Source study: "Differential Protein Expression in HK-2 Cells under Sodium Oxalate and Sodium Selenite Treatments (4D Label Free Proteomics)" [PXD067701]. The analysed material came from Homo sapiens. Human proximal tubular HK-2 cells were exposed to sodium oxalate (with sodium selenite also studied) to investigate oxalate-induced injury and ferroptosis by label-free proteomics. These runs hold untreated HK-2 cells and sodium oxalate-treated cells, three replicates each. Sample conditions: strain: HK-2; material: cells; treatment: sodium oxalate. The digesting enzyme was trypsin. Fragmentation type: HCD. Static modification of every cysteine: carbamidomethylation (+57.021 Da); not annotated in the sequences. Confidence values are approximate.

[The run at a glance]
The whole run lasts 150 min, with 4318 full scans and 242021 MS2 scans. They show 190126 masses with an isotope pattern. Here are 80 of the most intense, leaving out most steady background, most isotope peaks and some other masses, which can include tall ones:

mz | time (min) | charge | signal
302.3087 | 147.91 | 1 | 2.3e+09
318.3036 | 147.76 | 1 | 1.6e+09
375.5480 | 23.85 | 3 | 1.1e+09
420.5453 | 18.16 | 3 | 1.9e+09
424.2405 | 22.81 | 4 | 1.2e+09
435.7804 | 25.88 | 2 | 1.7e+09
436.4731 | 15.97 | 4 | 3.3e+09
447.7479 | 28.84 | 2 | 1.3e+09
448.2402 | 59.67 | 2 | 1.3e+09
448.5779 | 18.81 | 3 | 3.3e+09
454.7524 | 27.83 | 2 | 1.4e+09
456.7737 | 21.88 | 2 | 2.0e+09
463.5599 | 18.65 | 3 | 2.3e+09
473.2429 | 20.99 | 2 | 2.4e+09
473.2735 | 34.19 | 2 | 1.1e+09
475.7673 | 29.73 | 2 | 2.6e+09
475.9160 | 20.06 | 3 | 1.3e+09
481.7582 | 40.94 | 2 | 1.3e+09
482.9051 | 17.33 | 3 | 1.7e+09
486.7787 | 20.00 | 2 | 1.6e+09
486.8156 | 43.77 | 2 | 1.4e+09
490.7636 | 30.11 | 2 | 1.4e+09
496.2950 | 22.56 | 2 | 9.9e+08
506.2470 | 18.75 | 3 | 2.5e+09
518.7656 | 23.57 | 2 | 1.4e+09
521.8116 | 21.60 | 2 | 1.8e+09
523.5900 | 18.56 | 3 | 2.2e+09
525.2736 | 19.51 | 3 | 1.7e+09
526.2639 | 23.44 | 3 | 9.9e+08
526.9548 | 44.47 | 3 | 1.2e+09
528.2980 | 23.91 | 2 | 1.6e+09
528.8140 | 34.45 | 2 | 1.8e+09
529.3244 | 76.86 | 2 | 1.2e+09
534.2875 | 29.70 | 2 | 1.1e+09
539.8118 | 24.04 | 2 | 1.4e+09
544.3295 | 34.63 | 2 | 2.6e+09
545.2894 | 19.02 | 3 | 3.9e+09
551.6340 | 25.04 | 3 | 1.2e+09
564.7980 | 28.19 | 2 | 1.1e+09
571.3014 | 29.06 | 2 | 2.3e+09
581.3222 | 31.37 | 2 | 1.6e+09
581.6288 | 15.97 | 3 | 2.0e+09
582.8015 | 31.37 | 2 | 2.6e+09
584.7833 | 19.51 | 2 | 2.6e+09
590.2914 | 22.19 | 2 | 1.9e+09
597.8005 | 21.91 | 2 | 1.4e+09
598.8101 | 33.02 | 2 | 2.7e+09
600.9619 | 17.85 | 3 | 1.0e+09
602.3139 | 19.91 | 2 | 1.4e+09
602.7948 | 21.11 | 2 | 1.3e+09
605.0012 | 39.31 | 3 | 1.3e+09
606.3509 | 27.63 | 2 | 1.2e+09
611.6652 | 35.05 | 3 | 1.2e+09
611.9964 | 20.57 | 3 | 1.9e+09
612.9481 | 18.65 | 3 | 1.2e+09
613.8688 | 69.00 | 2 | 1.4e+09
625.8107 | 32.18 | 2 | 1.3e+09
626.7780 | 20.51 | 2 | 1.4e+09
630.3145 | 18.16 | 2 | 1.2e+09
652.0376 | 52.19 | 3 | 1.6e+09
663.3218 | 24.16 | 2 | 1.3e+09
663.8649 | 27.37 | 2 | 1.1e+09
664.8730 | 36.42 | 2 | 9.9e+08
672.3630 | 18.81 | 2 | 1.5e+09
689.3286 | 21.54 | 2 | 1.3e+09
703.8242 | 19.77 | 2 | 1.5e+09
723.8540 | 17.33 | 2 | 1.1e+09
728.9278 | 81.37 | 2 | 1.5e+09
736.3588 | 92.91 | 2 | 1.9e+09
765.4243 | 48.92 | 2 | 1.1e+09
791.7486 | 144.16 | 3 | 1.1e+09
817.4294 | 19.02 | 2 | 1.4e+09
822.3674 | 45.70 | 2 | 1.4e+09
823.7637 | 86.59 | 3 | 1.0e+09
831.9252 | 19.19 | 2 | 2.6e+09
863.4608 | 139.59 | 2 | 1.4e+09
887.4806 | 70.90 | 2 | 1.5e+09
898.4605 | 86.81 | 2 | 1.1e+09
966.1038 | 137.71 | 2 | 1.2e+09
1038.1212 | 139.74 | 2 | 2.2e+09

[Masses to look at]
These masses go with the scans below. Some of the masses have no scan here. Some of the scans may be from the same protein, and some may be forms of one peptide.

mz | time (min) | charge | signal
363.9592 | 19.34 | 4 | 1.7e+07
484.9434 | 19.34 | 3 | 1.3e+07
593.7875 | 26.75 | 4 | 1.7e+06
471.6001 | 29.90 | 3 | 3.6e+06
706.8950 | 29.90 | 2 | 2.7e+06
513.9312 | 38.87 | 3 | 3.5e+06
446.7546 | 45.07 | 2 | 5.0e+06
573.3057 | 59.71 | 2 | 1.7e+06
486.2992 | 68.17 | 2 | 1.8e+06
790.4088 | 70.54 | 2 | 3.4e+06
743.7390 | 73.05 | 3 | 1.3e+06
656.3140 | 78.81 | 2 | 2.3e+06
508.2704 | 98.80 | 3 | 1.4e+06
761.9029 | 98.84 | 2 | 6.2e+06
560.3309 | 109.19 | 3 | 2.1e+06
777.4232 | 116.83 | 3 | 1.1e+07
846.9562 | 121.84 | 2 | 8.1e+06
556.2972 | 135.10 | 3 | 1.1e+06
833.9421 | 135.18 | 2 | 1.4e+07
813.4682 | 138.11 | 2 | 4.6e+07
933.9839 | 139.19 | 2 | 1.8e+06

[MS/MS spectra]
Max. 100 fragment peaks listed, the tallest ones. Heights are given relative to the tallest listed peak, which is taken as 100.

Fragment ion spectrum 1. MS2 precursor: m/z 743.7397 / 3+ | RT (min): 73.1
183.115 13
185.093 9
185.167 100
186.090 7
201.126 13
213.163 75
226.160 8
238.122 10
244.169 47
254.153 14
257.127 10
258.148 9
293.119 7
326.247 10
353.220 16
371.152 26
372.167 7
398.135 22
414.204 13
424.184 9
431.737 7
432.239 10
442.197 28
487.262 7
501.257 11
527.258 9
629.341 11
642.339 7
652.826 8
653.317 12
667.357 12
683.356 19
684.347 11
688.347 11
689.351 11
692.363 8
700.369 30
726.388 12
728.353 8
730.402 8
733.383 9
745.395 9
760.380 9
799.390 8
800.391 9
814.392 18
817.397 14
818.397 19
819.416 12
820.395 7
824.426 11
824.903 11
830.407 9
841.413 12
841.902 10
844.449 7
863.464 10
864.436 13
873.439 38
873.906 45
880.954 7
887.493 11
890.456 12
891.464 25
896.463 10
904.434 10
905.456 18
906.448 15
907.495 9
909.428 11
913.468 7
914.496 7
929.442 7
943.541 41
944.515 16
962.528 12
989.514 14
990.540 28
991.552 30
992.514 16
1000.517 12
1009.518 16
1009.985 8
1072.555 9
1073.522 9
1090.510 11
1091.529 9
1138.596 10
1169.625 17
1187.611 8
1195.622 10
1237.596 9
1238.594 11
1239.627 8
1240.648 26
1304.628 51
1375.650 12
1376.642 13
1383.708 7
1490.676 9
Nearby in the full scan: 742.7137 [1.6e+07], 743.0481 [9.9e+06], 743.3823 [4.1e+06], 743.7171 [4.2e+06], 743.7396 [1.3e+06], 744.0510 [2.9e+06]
Peak assignments: no ion series assigned
First choice: no confident match

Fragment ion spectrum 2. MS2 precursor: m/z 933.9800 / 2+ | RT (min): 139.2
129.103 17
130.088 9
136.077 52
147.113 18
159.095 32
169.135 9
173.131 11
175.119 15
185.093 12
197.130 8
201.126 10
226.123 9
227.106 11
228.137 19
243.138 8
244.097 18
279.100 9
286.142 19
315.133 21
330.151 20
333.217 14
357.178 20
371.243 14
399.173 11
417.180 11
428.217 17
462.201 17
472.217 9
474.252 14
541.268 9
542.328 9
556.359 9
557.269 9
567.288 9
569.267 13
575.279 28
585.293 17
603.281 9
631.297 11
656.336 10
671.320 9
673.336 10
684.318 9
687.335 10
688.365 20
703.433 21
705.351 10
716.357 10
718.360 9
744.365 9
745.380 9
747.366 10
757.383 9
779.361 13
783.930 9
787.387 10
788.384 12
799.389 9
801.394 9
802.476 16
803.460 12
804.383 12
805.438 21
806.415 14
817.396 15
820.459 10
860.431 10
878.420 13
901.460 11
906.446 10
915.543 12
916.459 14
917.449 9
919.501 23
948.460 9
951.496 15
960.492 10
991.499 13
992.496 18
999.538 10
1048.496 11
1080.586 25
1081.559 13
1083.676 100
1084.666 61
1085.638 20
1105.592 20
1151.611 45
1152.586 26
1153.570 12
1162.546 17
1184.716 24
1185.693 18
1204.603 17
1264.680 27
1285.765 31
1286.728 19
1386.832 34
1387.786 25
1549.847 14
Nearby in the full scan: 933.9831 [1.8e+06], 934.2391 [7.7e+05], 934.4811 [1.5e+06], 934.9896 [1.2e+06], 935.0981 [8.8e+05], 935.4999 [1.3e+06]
Peak assignments:
m/z 147.11: y1
m/z 333.22: y3
m/z 1080.59: y10
m/z 1151.61: y11
m/z 1264.68: y12
m/z 330.15: b3
m/z 417.18: b4
m/z 716.36: b6
m/z 787.39: b7
m/z 129.10: y1-H2O
m/z 130.09: y1-NH3
m/z 802.48: y8-H2O
m/z 803.46: y8-NH3
m/z 567.29: y11-H2O(2+)
m/z 399.17: b4-H2O
m/z 159.10: immonium W
First choice: MPTSWLAEMTSSVISVK (prob. 80%) / other (prob. 20%)

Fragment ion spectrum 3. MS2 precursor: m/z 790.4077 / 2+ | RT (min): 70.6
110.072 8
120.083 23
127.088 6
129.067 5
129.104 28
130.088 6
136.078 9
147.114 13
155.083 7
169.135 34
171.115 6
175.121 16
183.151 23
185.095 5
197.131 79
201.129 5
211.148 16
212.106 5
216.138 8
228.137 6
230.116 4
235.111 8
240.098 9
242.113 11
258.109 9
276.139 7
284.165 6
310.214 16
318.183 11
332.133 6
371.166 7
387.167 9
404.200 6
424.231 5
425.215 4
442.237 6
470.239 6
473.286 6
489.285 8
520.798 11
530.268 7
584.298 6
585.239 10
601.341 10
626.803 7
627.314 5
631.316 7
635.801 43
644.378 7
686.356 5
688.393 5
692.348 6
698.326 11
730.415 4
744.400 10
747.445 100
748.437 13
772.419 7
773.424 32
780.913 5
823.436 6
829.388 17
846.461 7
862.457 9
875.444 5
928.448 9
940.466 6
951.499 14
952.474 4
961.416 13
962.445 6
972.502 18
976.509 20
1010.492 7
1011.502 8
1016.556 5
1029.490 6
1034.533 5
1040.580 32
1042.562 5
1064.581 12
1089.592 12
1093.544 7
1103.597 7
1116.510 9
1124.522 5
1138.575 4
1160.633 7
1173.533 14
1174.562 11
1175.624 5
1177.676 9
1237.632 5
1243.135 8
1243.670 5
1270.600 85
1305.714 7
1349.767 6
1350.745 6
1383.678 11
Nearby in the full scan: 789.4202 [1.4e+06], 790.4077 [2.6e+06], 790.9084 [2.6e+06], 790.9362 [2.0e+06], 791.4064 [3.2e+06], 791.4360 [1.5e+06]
Peak assignments:
m/z 147.11: y1
m/z 425.22: y3
m/z 585.24: y4
m/z 698.33: y5
m/z 928.45: y7
m/z 1029.49: y8
m/z 1116.51: y9
m/z 1173.53: y10
m/z 1270.60: y11
m/z 635.80: y11(2+)
m/z 1383.68: y12
m/z 692.35: y12(2+)
m/z 197.13: b2
m/z 310.21: b3
m/z 129.10: y1-H2O
m/z 130.09: y1-NH3
m/z 626.80: y11-H2O(2+)
m/z 169.14: a2
m/z 442.24: int. PGSTV
m/z 136.08: immonium Y
First choice: VPLPGSTVMLCDYK (prob. 99%)

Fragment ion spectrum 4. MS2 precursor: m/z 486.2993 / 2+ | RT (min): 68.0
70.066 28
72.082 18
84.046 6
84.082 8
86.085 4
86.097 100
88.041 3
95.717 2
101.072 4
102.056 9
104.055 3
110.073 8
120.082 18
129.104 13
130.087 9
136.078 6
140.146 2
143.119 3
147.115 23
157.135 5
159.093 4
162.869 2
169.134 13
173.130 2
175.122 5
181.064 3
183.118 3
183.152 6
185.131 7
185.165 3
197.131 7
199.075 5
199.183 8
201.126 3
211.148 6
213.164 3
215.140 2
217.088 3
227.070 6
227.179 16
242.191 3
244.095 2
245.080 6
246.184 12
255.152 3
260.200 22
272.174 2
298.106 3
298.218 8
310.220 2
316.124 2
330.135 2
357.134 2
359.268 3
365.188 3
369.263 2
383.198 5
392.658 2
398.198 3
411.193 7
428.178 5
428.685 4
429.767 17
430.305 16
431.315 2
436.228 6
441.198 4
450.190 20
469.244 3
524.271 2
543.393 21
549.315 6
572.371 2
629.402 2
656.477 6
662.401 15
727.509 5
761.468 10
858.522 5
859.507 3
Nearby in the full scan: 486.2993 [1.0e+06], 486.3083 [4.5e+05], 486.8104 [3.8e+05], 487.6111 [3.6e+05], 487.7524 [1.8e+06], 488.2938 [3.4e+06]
Peak assignments:
m/z 147.12: y1
m/z 246.18: y2
m/z 359.27: y3
m/z 430.31: y4
m/z 543.39: y5
m/z 656.48: y6
m/z 727.51: y7
m/z 245.08: b2
m/z 129.10: y1-H2O
m/z 130.09: y1-NH3
m/z 227.07: b2-H2O
m/z 298.11: b3-H2O
m/z 411.19: b4-H2O
m/z 524.27: b5-H2O
m/z 102.06: a1
m/z 217.09: a2
m/z 298.22: int. ALL
m/z 72.08: immonium V
m/z 84.05: immonium E-H2O
m/z 84.08: immonium K-NH3
m/z 86.10: immonium L/I
m/z 88.04: immonium D
First choice: EDALLAIVK (prob. 99%)

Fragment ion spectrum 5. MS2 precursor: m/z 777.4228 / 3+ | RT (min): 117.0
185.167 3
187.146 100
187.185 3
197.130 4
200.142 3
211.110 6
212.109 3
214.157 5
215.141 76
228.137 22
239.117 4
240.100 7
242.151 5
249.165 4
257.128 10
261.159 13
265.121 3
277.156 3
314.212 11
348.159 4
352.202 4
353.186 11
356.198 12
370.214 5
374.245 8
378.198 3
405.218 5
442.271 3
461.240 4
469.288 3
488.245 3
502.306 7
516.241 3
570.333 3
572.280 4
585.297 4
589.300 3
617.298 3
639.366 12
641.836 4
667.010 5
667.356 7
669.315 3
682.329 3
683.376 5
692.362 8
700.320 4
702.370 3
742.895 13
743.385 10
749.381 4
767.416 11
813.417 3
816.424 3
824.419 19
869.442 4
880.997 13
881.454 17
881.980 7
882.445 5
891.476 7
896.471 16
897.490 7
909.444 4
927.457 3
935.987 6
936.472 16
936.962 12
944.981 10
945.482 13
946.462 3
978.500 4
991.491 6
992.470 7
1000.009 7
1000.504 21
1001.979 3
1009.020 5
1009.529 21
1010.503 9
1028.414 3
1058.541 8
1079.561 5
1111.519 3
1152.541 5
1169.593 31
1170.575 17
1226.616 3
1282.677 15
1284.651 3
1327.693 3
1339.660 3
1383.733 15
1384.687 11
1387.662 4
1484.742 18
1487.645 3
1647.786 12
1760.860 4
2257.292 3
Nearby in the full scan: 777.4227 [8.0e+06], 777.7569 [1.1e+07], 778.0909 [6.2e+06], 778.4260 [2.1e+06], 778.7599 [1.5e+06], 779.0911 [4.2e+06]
Peak assignments:
m/z 261.16: y2
m/z 374.25: y3
m/z 502.31: y4
m/z 639.37: y5
m/z 767.42: y6
m/z 896.47: y7
m/z 1009.53: y8
m/z 1169.59: y9
m/z 585.30: y9(2+)
m/z 1282.68: y10
m/z 641.84: y10(2+)
m/z 1383.73: y11
m/z 692.36: y11(2+)
m/z 1484.74: y12
m/z 742.90: y12(2+)
m/z 824.42: y13(2+)
m/z 944.98: y15(2+)
m/z 1009.02: y16(2+)
m/z 1058.54: y17(2+)
m/z 215.14: b2
m/z 314.21: b3
m/z 442.27: b4
m/z 570.33: b5
m/z 1152.54: y9-NH3
m/z 935.99: y15-H2O(2+)
m/z 936.47: y15-NH3(2+)
m/z 1000.01: y16-H2O(2+)
m/z 1000.50: y16-NH3(2+)
m/z 197.13: b2-H2O
m/z 187.15: a2
m/z 200.14: int. VQ-CO
m/z 214.16: int. QL-CO
m/z 228.14: int. VQ
m/z 242.15: int. QL
m/z 257.13: int. QQ
m/z 265.12: int. YT
m/z 277.16: int. LY
m/z 356.20: int. VQQ
m/z 370.21: int. QQL
m/z 405.22: int. QLY
m/z 945.48: y15(2+) 13C
First choice: TLVQQLYTTLCIEQHQLNK (prob. 99%)

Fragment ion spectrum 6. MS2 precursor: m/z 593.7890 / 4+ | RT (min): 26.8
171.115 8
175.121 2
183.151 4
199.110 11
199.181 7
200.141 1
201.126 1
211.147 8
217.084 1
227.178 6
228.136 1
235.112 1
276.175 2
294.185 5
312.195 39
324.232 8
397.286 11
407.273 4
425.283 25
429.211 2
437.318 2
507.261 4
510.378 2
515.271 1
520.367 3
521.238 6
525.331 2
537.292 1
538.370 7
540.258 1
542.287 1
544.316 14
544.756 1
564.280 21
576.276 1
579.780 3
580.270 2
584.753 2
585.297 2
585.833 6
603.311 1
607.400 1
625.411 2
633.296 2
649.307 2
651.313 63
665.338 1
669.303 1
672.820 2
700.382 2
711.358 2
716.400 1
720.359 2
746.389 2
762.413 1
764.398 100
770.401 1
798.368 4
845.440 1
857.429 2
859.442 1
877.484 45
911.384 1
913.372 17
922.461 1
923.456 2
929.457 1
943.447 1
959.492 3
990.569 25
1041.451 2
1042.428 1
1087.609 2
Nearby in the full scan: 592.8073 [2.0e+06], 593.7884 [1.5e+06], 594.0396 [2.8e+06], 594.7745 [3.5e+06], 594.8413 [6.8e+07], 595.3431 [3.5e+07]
Peak assignments:
m/z 175.12: y1
m/z 649.31: y5
m/z 720.36: y6
m/z 857.43: y7
m/z 429.21: y7(2+)
m/z 579.78: y10(2+)
m/z 672.82: y11(2+)
m/z 200.14: b2
m/z 542.29: b5
m/z 770.40: b7
First choice: AKLDNLDEEWATEHACQVSR (prob. 90%)

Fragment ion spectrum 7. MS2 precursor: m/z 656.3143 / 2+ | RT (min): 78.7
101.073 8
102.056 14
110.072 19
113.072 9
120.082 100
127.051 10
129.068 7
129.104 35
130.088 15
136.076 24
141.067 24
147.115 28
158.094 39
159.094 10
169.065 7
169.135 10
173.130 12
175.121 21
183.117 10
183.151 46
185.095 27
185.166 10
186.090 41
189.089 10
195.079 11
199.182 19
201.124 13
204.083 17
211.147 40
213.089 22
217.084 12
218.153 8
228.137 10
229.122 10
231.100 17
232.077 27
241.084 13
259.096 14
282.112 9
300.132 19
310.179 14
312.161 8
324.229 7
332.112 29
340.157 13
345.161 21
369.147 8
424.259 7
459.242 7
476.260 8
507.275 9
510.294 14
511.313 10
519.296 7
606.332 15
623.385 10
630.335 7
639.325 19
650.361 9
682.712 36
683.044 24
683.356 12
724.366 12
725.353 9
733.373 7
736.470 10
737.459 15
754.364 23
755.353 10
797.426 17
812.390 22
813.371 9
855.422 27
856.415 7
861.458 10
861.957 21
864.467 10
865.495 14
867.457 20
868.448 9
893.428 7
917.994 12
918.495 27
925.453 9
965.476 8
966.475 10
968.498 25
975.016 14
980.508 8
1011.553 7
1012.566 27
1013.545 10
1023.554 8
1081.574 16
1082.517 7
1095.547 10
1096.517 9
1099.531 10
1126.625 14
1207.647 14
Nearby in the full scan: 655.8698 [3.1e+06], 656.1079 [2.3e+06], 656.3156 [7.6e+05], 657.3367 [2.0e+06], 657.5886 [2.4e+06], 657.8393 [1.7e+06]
Peak assignments:
m/z 147.12: y1
m/z 725.35: y5
m/z 812.39: y6
m/z 925.45: y7
m/z 1099.53: y9
m/z 213.09: b2
m/z 129.10: y1-H2O
m/z 130.09: y1-NH3
m/z 1082.52: y9-NH3
m/z 195.08: b2-H2O
m/z 282.11: b3-H2O
m/z 369.15: b4-H2O
m/z 185.10: a2
m/z 120.08: immonium F
m/z 159.09: immonium W
First choice: DPSSLSFNMWK (prob. 80%) / other (prob. 20%)

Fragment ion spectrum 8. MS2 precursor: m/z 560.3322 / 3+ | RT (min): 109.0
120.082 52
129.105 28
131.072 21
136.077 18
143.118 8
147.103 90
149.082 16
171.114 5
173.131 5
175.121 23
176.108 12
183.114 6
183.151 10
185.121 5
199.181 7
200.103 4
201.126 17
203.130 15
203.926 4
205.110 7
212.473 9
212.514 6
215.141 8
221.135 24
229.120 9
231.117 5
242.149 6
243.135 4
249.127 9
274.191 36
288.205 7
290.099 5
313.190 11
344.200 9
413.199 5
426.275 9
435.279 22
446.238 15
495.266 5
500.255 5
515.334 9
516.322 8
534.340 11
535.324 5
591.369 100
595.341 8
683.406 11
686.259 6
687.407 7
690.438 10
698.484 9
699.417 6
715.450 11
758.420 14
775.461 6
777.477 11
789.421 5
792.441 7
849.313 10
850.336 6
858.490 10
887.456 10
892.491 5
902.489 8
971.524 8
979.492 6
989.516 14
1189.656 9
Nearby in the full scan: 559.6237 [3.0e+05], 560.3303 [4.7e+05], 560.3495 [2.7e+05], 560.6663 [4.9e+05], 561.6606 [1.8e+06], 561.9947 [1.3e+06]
Peak assignments:
m/z 175.12: y1
m/z 288.21: y2
m/z 435.28: y3
m/z 534.34: y4
m/z 591.37: y5
m/z 690.44: y6
m/z 777.48: y7
m/z 892.49: y8
m/z 1189.66: y11
m/z 595.34: y11(2+)
m/z 249.13: b2
m/z 902.49: b8
m/z 989.52: b9
m/z 495.27: b9(2+)
m/z 231.12: b2-H2O
m/z 344.20: b3-H2O
m/z 683.41: b6-NH3
m/z 971.52: b9-H2O
m/z 221.14: a2
m/z 290.10: int. SDS
m/z 426.28: int. KPIS
m/z 120.08: immonium F
First choice: FTLKPISDSVGVFLR (prob. 99%)

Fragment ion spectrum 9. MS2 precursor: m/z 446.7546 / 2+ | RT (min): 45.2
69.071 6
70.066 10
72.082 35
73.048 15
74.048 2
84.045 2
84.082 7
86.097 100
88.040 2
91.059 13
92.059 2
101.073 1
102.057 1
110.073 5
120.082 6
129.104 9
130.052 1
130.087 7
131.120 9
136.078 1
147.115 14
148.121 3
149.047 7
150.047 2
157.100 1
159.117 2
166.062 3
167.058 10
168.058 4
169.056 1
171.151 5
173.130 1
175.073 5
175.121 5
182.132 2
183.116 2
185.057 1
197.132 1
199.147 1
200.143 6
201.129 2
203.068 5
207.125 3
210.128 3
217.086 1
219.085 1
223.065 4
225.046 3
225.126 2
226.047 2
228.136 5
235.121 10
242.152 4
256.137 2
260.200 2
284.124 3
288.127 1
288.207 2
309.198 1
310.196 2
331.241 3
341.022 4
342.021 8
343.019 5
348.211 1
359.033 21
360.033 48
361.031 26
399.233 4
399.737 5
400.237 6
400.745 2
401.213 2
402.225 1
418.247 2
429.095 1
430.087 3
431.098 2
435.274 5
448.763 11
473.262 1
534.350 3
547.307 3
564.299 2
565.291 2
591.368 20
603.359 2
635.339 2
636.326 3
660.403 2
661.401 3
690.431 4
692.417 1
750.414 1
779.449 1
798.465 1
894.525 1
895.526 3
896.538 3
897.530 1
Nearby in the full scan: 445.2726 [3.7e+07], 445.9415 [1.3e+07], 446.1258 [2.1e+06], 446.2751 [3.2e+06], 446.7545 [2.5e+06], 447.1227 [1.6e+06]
Compared with scan 8, the neutral mass is about 786.48 Da lighter. Shared peaks include that scan's y1, y2, y3, y4, y5 and y6.
Peak assignments:
m/z 175.12: y1
m/z 288.21: y2
m/z 435.27: y3
m/z 534.35: y4
m/z 591.37: y5
m/z 690.43: y6
m/z 203.07: b2
m/z 418.25: y3-NH3
m/z 185.06: b2-H2O
m/z 284.12: b3-H2O
m/z 88.04: a1
m/z 175.07: a2
m/z 72.08: immonium V
m/z 86.10: immonium L/I
m/z 120.08: immonium F
First choice: DSVGVFLR (prob. 85%) / other (prob. 15%)

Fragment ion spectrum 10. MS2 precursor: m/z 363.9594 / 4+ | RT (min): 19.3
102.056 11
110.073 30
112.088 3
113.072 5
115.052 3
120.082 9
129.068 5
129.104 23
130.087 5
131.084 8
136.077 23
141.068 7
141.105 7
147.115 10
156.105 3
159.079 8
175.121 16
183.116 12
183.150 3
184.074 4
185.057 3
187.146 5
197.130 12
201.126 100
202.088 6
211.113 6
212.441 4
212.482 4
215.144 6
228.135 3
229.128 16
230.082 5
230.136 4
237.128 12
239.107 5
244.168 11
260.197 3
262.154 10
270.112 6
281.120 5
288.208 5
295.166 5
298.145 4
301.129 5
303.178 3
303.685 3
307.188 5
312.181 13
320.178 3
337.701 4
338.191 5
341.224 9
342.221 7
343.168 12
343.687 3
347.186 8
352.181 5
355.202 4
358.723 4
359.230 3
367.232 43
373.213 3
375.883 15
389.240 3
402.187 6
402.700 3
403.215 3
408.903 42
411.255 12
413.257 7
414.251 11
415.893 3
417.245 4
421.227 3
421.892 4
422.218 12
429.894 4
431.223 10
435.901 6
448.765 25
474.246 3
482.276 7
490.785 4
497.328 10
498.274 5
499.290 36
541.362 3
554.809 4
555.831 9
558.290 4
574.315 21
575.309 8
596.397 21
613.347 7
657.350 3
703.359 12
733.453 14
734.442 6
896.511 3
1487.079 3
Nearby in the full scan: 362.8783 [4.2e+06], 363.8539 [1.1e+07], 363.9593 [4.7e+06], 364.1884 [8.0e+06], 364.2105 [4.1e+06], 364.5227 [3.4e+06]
Peak assignments:
m/z 147.12: y1
m/z 244.17: y2
m/z 341.22: y3
m/z 497.33: y4
m/z 596.40: y5
m/z 733.45: y6
m/z 367.23: y6(2+)
m/z 896.51: y7
m/z 448.77: y7(2+)
m/z 499.29: y8(2+)
m/z 555.83: y9(2+)
m/z 613.35: y10(2+)
m/z 228.14: b2
m/z 343.17: b3
m/z 129.10: y1-H2O
m/z 130.09: y1-NH3
m/z 358.72: y6-NH3(2+)
m/z 211.11: b2-NH3
m/z 110.07: immonium H
m/z 112.09: immonium R-NH3
m/z 136.08: immonium Y
First choice: INDLTYHVRPPK (prob. 99%)

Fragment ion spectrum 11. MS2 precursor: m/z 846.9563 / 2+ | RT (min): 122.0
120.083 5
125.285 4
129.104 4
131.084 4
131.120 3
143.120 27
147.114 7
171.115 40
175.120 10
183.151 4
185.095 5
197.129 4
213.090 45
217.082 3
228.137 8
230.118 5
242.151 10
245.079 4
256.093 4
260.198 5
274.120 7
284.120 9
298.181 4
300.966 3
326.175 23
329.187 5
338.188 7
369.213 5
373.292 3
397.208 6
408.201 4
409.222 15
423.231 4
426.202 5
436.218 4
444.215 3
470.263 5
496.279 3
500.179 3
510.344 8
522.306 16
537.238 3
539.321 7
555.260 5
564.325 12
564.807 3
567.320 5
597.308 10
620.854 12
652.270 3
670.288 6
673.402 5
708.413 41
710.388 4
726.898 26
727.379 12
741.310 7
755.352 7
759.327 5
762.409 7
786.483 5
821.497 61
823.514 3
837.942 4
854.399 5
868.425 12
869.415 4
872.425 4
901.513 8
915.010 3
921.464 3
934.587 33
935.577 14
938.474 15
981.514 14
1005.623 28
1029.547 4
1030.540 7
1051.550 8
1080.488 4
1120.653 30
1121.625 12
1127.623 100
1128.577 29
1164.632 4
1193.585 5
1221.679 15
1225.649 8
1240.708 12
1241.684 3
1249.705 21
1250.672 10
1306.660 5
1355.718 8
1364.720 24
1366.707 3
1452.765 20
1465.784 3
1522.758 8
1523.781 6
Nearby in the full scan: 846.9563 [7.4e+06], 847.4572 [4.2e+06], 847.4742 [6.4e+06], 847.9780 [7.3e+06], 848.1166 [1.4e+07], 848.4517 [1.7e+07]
Peak assignments:
m/z 175.12: y1
m/z 338.19: y2
m/z 409.22: y3
m/z 522.31: y4
m/z 708.41: y6
m/z 821.50: y7
m/z 934.59: y8
m/z 1005.62: y9
m/z 1120.65: y10
m/z 1249.71: y11
m/z 1364.72: y12
m/z 1465.78: y13
m/z 171.12: b2
m/z 228.14: b3
m/z 329.19: b4
m/z 444.22: b5
m/z 759.33: b8
m/z 872.43: b9
m/z 1355.72: b14
m/z 426.20: b5-H2O
m/z 670.29: b7-H2O
m/z 741.31: b8-H2O
m/z 854.40: b9-H2O
m/z 143.12: a2
m/z 837.94: p-H2O(2+)
First choice: GLGTDEDAIISVLAYR (prob. 99%)
Looks chimeric with: GLAPDLPEDLYHLIK/2 at m/z 847.47, with y1 147.11, b3 242.15, y2 260.20, y4 510.34, b6 567.32, y9 1127.62, y10 1240.71

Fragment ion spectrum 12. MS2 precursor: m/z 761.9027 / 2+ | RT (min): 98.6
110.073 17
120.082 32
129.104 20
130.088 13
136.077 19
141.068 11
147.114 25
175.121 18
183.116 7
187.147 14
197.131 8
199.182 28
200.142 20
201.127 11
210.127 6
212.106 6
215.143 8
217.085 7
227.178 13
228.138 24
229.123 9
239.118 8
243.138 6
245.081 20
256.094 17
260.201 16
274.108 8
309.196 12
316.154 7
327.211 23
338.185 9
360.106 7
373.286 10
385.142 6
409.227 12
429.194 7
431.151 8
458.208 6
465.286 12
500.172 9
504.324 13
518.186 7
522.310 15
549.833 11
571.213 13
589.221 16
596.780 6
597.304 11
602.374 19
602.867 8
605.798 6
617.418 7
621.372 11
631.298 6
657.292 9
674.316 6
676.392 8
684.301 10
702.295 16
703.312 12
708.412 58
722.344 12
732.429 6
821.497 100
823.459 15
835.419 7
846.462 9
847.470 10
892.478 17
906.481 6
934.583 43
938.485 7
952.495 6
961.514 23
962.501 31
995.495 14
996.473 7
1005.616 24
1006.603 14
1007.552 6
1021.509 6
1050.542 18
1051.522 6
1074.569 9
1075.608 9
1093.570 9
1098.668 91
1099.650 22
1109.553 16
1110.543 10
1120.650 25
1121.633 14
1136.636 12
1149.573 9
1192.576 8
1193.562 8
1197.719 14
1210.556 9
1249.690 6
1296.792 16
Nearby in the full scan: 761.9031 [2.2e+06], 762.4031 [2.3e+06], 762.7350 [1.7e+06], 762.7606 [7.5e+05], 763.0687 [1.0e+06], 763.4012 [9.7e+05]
Against scan 11, the neutral mass is about 170.11 Da lighter. Recurring here: scan 11's y3, y4, y6, y7, y8, y9, y10 and y11. Shifted by that mass: scan 11's b5 to 274.11 (b3 here), b8 to 589.22 (b6 here).
Peak assignments:
m/z 175.12: y1
m/z 338.19: y2
m/z 409.23: y3
m/z 522.31: y4
m/z 621.37: y5
m/z 708.41: y6
m/z 821.50: y7
m/z 934.58: y8
m/z 1005.62: y9
m/z 1120.65: y10
m/z 1249.69: y11
m/z 274.11: b3
m/z 518.19: b5
m/z 589.22: b6
m/z 702.30: b7
m/z 141.07: b2-H2O
m/z 256.09: b3-H2O
m/z 385.14: b4-H2O
m/z 500.17: b5-H2O
m/z 571.21: b6-H2O
m/z 684.30: b7-H2O
m/z 360.11: int. DED
m/z 136.08: immonium Y
First choice: GTDEDAIISVLAYR (prob. 99%)

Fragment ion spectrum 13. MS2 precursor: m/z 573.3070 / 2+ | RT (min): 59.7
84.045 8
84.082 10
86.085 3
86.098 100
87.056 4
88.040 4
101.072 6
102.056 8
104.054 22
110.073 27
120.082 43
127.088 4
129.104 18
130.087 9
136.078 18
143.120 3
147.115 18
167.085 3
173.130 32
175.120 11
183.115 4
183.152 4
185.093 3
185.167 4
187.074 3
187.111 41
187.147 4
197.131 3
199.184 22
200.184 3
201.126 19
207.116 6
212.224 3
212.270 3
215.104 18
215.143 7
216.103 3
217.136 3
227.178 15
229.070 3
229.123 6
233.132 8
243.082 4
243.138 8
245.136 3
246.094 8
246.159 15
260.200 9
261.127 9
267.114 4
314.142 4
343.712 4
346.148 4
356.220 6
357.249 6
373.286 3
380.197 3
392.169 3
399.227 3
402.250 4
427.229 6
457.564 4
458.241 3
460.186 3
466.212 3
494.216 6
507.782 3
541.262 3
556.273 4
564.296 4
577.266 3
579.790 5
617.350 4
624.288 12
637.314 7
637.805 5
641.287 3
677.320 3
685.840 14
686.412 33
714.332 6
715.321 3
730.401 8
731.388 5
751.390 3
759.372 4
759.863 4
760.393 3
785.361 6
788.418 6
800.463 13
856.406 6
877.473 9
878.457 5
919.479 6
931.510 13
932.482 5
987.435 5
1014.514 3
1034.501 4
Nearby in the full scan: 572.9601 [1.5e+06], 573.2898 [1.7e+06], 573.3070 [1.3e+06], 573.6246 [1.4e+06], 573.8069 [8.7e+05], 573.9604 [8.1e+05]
Peak assignments:
m/z 147.12: y1
m/z 260.20: y2
m/z 373.29: y3
m/z 686.41: y6
m/z 343.71: y6(2+)
m/z 800.46: y7
m/z 931.51: y8
m/z 215.10: b2
m/z 346.15: b3
m/z 460.19: b4
m/z 129.10: y1-H2O
m/z 130.09: y1-NH3
m/z 88.04: a1
m/z 187.11: a2
m/z 564.30: p-H2O(2+)
m/z 314.14: int. PSE
m/z 356.22: int. EIL
m/z 84.05: immonium E-H2O
m/z 84.08: immonium K-NH3
m/z 86.10: immonium L/I
m/z 87.06: immonium N
m/z 102.06: immonium E
m/z 104.05: immonium M
First choice: DVMNPSEILK (prob. 99%)

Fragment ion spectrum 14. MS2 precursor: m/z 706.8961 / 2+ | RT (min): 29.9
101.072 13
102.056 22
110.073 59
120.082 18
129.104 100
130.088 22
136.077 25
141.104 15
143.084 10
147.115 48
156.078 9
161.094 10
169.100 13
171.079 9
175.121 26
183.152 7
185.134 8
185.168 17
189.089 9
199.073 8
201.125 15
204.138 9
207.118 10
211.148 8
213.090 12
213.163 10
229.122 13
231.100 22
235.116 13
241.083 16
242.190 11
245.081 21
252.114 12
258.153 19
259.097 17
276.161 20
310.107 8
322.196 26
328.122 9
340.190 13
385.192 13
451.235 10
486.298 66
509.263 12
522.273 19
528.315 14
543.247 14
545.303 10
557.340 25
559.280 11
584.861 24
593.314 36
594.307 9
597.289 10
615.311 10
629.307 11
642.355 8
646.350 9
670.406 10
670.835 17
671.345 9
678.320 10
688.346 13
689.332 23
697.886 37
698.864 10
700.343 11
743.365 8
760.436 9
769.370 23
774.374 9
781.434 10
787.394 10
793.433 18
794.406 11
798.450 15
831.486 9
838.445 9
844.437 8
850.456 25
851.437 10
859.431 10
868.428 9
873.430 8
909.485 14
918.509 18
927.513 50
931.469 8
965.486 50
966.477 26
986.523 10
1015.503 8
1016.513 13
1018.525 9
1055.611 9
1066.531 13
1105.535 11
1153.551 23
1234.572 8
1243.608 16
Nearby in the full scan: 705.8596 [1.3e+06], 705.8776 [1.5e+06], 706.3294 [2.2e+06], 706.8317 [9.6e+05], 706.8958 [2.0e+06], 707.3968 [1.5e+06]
Peak assignments:
m/z 147.12: y1
m/z 276.16: y2
m/z 486.30: y4
m/z 557.34: y5
m/z 670.41: y6
m/z 927.51: y8
m/z 1055.61: y9
m/z 528.32: y9(2+)
m/z 584.86: y10(2+)
m/z 642.36: y11(2+)
m/z 245.08: b2
m/z 615.31: b5
m/z 743.37: b6
m/z 129.10: y1-H2O
m/z 130.09: y1-NH3
m/z 258.15: y2-H2O
m/z 781.43: y7-NH3
m/z 597.29: b5-H2O
m/z 838.45: b7-H2O
m/z 909.49: b8-H2O
m/z 102.06: a1
m/z 697.89: p-H2O(2+)
m/z 340.19: int. PLE
m/z 101.07: immonium Q
First choice: EDLKEQLAPLEK (prob. 99%)

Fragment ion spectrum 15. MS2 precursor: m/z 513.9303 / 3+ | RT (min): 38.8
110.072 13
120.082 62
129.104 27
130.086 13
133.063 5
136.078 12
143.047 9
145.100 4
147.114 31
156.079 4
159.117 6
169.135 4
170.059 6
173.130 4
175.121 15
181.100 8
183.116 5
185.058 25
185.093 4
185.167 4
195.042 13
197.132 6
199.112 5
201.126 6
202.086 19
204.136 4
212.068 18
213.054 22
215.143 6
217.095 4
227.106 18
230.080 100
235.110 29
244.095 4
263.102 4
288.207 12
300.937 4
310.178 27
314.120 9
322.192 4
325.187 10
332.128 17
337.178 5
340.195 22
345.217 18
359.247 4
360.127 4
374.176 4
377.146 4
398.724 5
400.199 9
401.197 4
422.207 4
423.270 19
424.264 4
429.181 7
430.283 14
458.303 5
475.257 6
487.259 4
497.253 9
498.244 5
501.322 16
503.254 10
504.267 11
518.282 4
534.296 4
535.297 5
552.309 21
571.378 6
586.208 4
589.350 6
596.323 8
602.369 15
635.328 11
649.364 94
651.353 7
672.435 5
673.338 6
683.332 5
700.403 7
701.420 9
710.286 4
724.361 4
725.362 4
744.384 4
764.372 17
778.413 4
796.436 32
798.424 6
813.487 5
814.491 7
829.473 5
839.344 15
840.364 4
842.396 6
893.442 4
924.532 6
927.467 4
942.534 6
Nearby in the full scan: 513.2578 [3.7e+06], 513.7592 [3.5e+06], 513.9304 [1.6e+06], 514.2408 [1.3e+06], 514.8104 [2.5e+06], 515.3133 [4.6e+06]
Peak assignments:
m/z 175.12: y1
m/z 288.21: y2
m/z 359.25: y3
m/z 430.28: y4
m/z 501.32: y5
m/z 602.37: y6
m/z 552.31: y10(2+)
m/z 839.34: b7
m/z 683.33: b13(2+)
m/z 185.06: b2-H2O
m/z 110.07: immonium H
First choice: DSHPCLEVTAAALR (prob. 90%)

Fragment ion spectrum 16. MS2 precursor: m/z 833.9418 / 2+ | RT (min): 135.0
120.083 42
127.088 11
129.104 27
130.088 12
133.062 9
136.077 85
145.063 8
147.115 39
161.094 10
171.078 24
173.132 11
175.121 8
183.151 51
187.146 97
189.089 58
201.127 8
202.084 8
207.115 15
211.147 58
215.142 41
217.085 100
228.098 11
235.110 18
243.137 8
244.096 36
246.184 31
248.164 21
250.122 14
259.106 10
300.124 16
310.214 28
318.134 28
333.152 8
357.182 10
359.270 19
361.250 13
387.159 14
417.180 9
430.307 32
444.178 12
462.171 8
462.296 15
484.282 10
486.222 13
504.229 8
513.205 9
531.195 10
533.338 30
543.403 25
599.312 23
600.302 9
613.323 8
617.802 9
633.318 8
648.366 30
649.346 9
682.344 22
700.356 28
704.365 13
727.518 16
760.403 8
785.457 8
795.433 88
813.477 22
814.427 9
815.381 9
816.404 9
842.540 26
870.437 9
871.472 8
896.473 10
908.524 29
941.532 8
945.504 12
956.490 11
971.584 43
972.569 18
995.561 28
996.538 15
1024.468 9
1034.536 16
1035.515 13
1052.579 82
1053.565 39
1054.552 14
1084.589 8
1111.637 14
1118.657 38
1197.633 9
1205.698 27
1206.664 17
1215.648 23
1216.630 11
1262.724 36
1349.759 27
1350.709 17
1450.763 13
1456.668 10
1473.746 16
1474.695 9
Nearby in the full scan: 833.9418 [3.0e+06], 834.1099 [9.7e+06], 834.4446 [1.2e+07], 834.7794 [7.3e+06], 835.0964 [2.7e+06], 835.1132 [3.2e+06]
Compared with scan 4, the neutral mass is about 695.28 Da heavier. The peaks in common include that scan's y1, y2, y3, y4 and y7.
Peak assignments:
m/z 147.12: y1
m/z 246.18: y2
m/z 359.27: y3
m/z 430.31: y4
m/z 727.52: y7
m/z 842.54: y8
m/z 971.58: y9
m/z 1118.66: y10
m/z 1205.70: y11
m/z 1262.72: y12
m/z 1349.76: y13
m/z 217.09: b2
m/z 318.13: b3
m/z 129.10: y1-H2O
m/z 130.09: y1-NH3
m/z 300.12: b3-H2O
m/z 387.16: b4-H2O
m/z 444.18: b5-H2O
m/z 189.09: a2
m/z 120.08: immonium F
First choice: SETSGSFEDALLAIVK (prob. 99%)

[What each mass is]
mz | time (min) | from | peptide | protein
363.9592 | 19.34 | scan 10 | INDLTYHVRPPK | MCU
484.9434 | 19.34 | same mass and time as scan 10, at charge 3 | INDLTYHVRPPK | MCU
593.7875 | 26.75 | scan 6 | AKLDNLDEEWATEHACQVSR | ODR4
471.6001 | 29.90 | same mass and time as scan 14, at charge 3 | EDLKEQLAPLEK | MCU
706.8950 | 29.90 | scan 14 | EDLKEQLAPLEK | MCU
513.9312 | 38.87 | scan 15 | DSHPCLEVTAAALR | RNPEP
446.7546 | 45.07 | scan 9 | DSVGVFLR | MCU
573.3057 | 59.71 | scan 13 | DVMNPSEILK | SCARB1 (or a close relative)
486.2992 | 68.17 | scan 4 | EDALLAIVK | ANXA4
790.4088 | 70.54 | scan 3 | VPLPGSTVMLCDYK | ODR4
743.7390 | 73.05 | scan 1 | unknown | -
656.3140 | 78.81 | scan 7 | DPSSLSFNMWK (uncertain) | SCARB1 (or a close relative), if the peptide is right
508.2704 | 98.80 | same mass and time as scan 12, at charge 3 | GTDEDAIISVLAYR | ANXA4
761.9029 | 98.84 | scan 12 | GTDEDAIISVLAYR | ANXA4
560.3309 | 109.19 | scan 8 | FTLKPISDSVGVFLR | MCU
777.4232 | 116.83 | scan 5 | TLVQQLYTTLCIEQHQLNK | MCU
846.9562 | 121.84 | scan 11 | GLGTDEDAIISVLAYR | ANXA4
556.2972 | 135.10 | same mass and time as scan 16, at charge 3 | SETSGSFEDALLAIVK | ANXA4
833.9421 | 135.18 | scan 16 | SETSGSFEDALLAIVK | ANXA4
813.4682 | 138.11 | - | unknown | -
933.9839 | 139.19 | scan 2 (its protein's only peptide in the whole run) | MPTSWLAEMTSSVISVK (uncertain) | CXADR, if the peptide is right (rests on one peptide)

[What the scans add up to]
- Scans 3 and 6: 2 peptides of Protein odr-4 homolog (ODR4, Q5SWX8). These scans cover residues 62-81 and 348-361 of its 454 residues.
- Scans 4, 11, 12 and 16: 4 peptides of Annexin A4 (ANXA4, P09525). These scans cover residues 29-44 and 226-241 of its 319 residues.
- Scans 5, 8, 9, 10 and 14: 5 peptides of Calcium uniporter protein, mitochondrial (MCU, Q8NE86). These scans cover residues 99-113, 153-164, 181-199 and 208-219 of its 351 residues.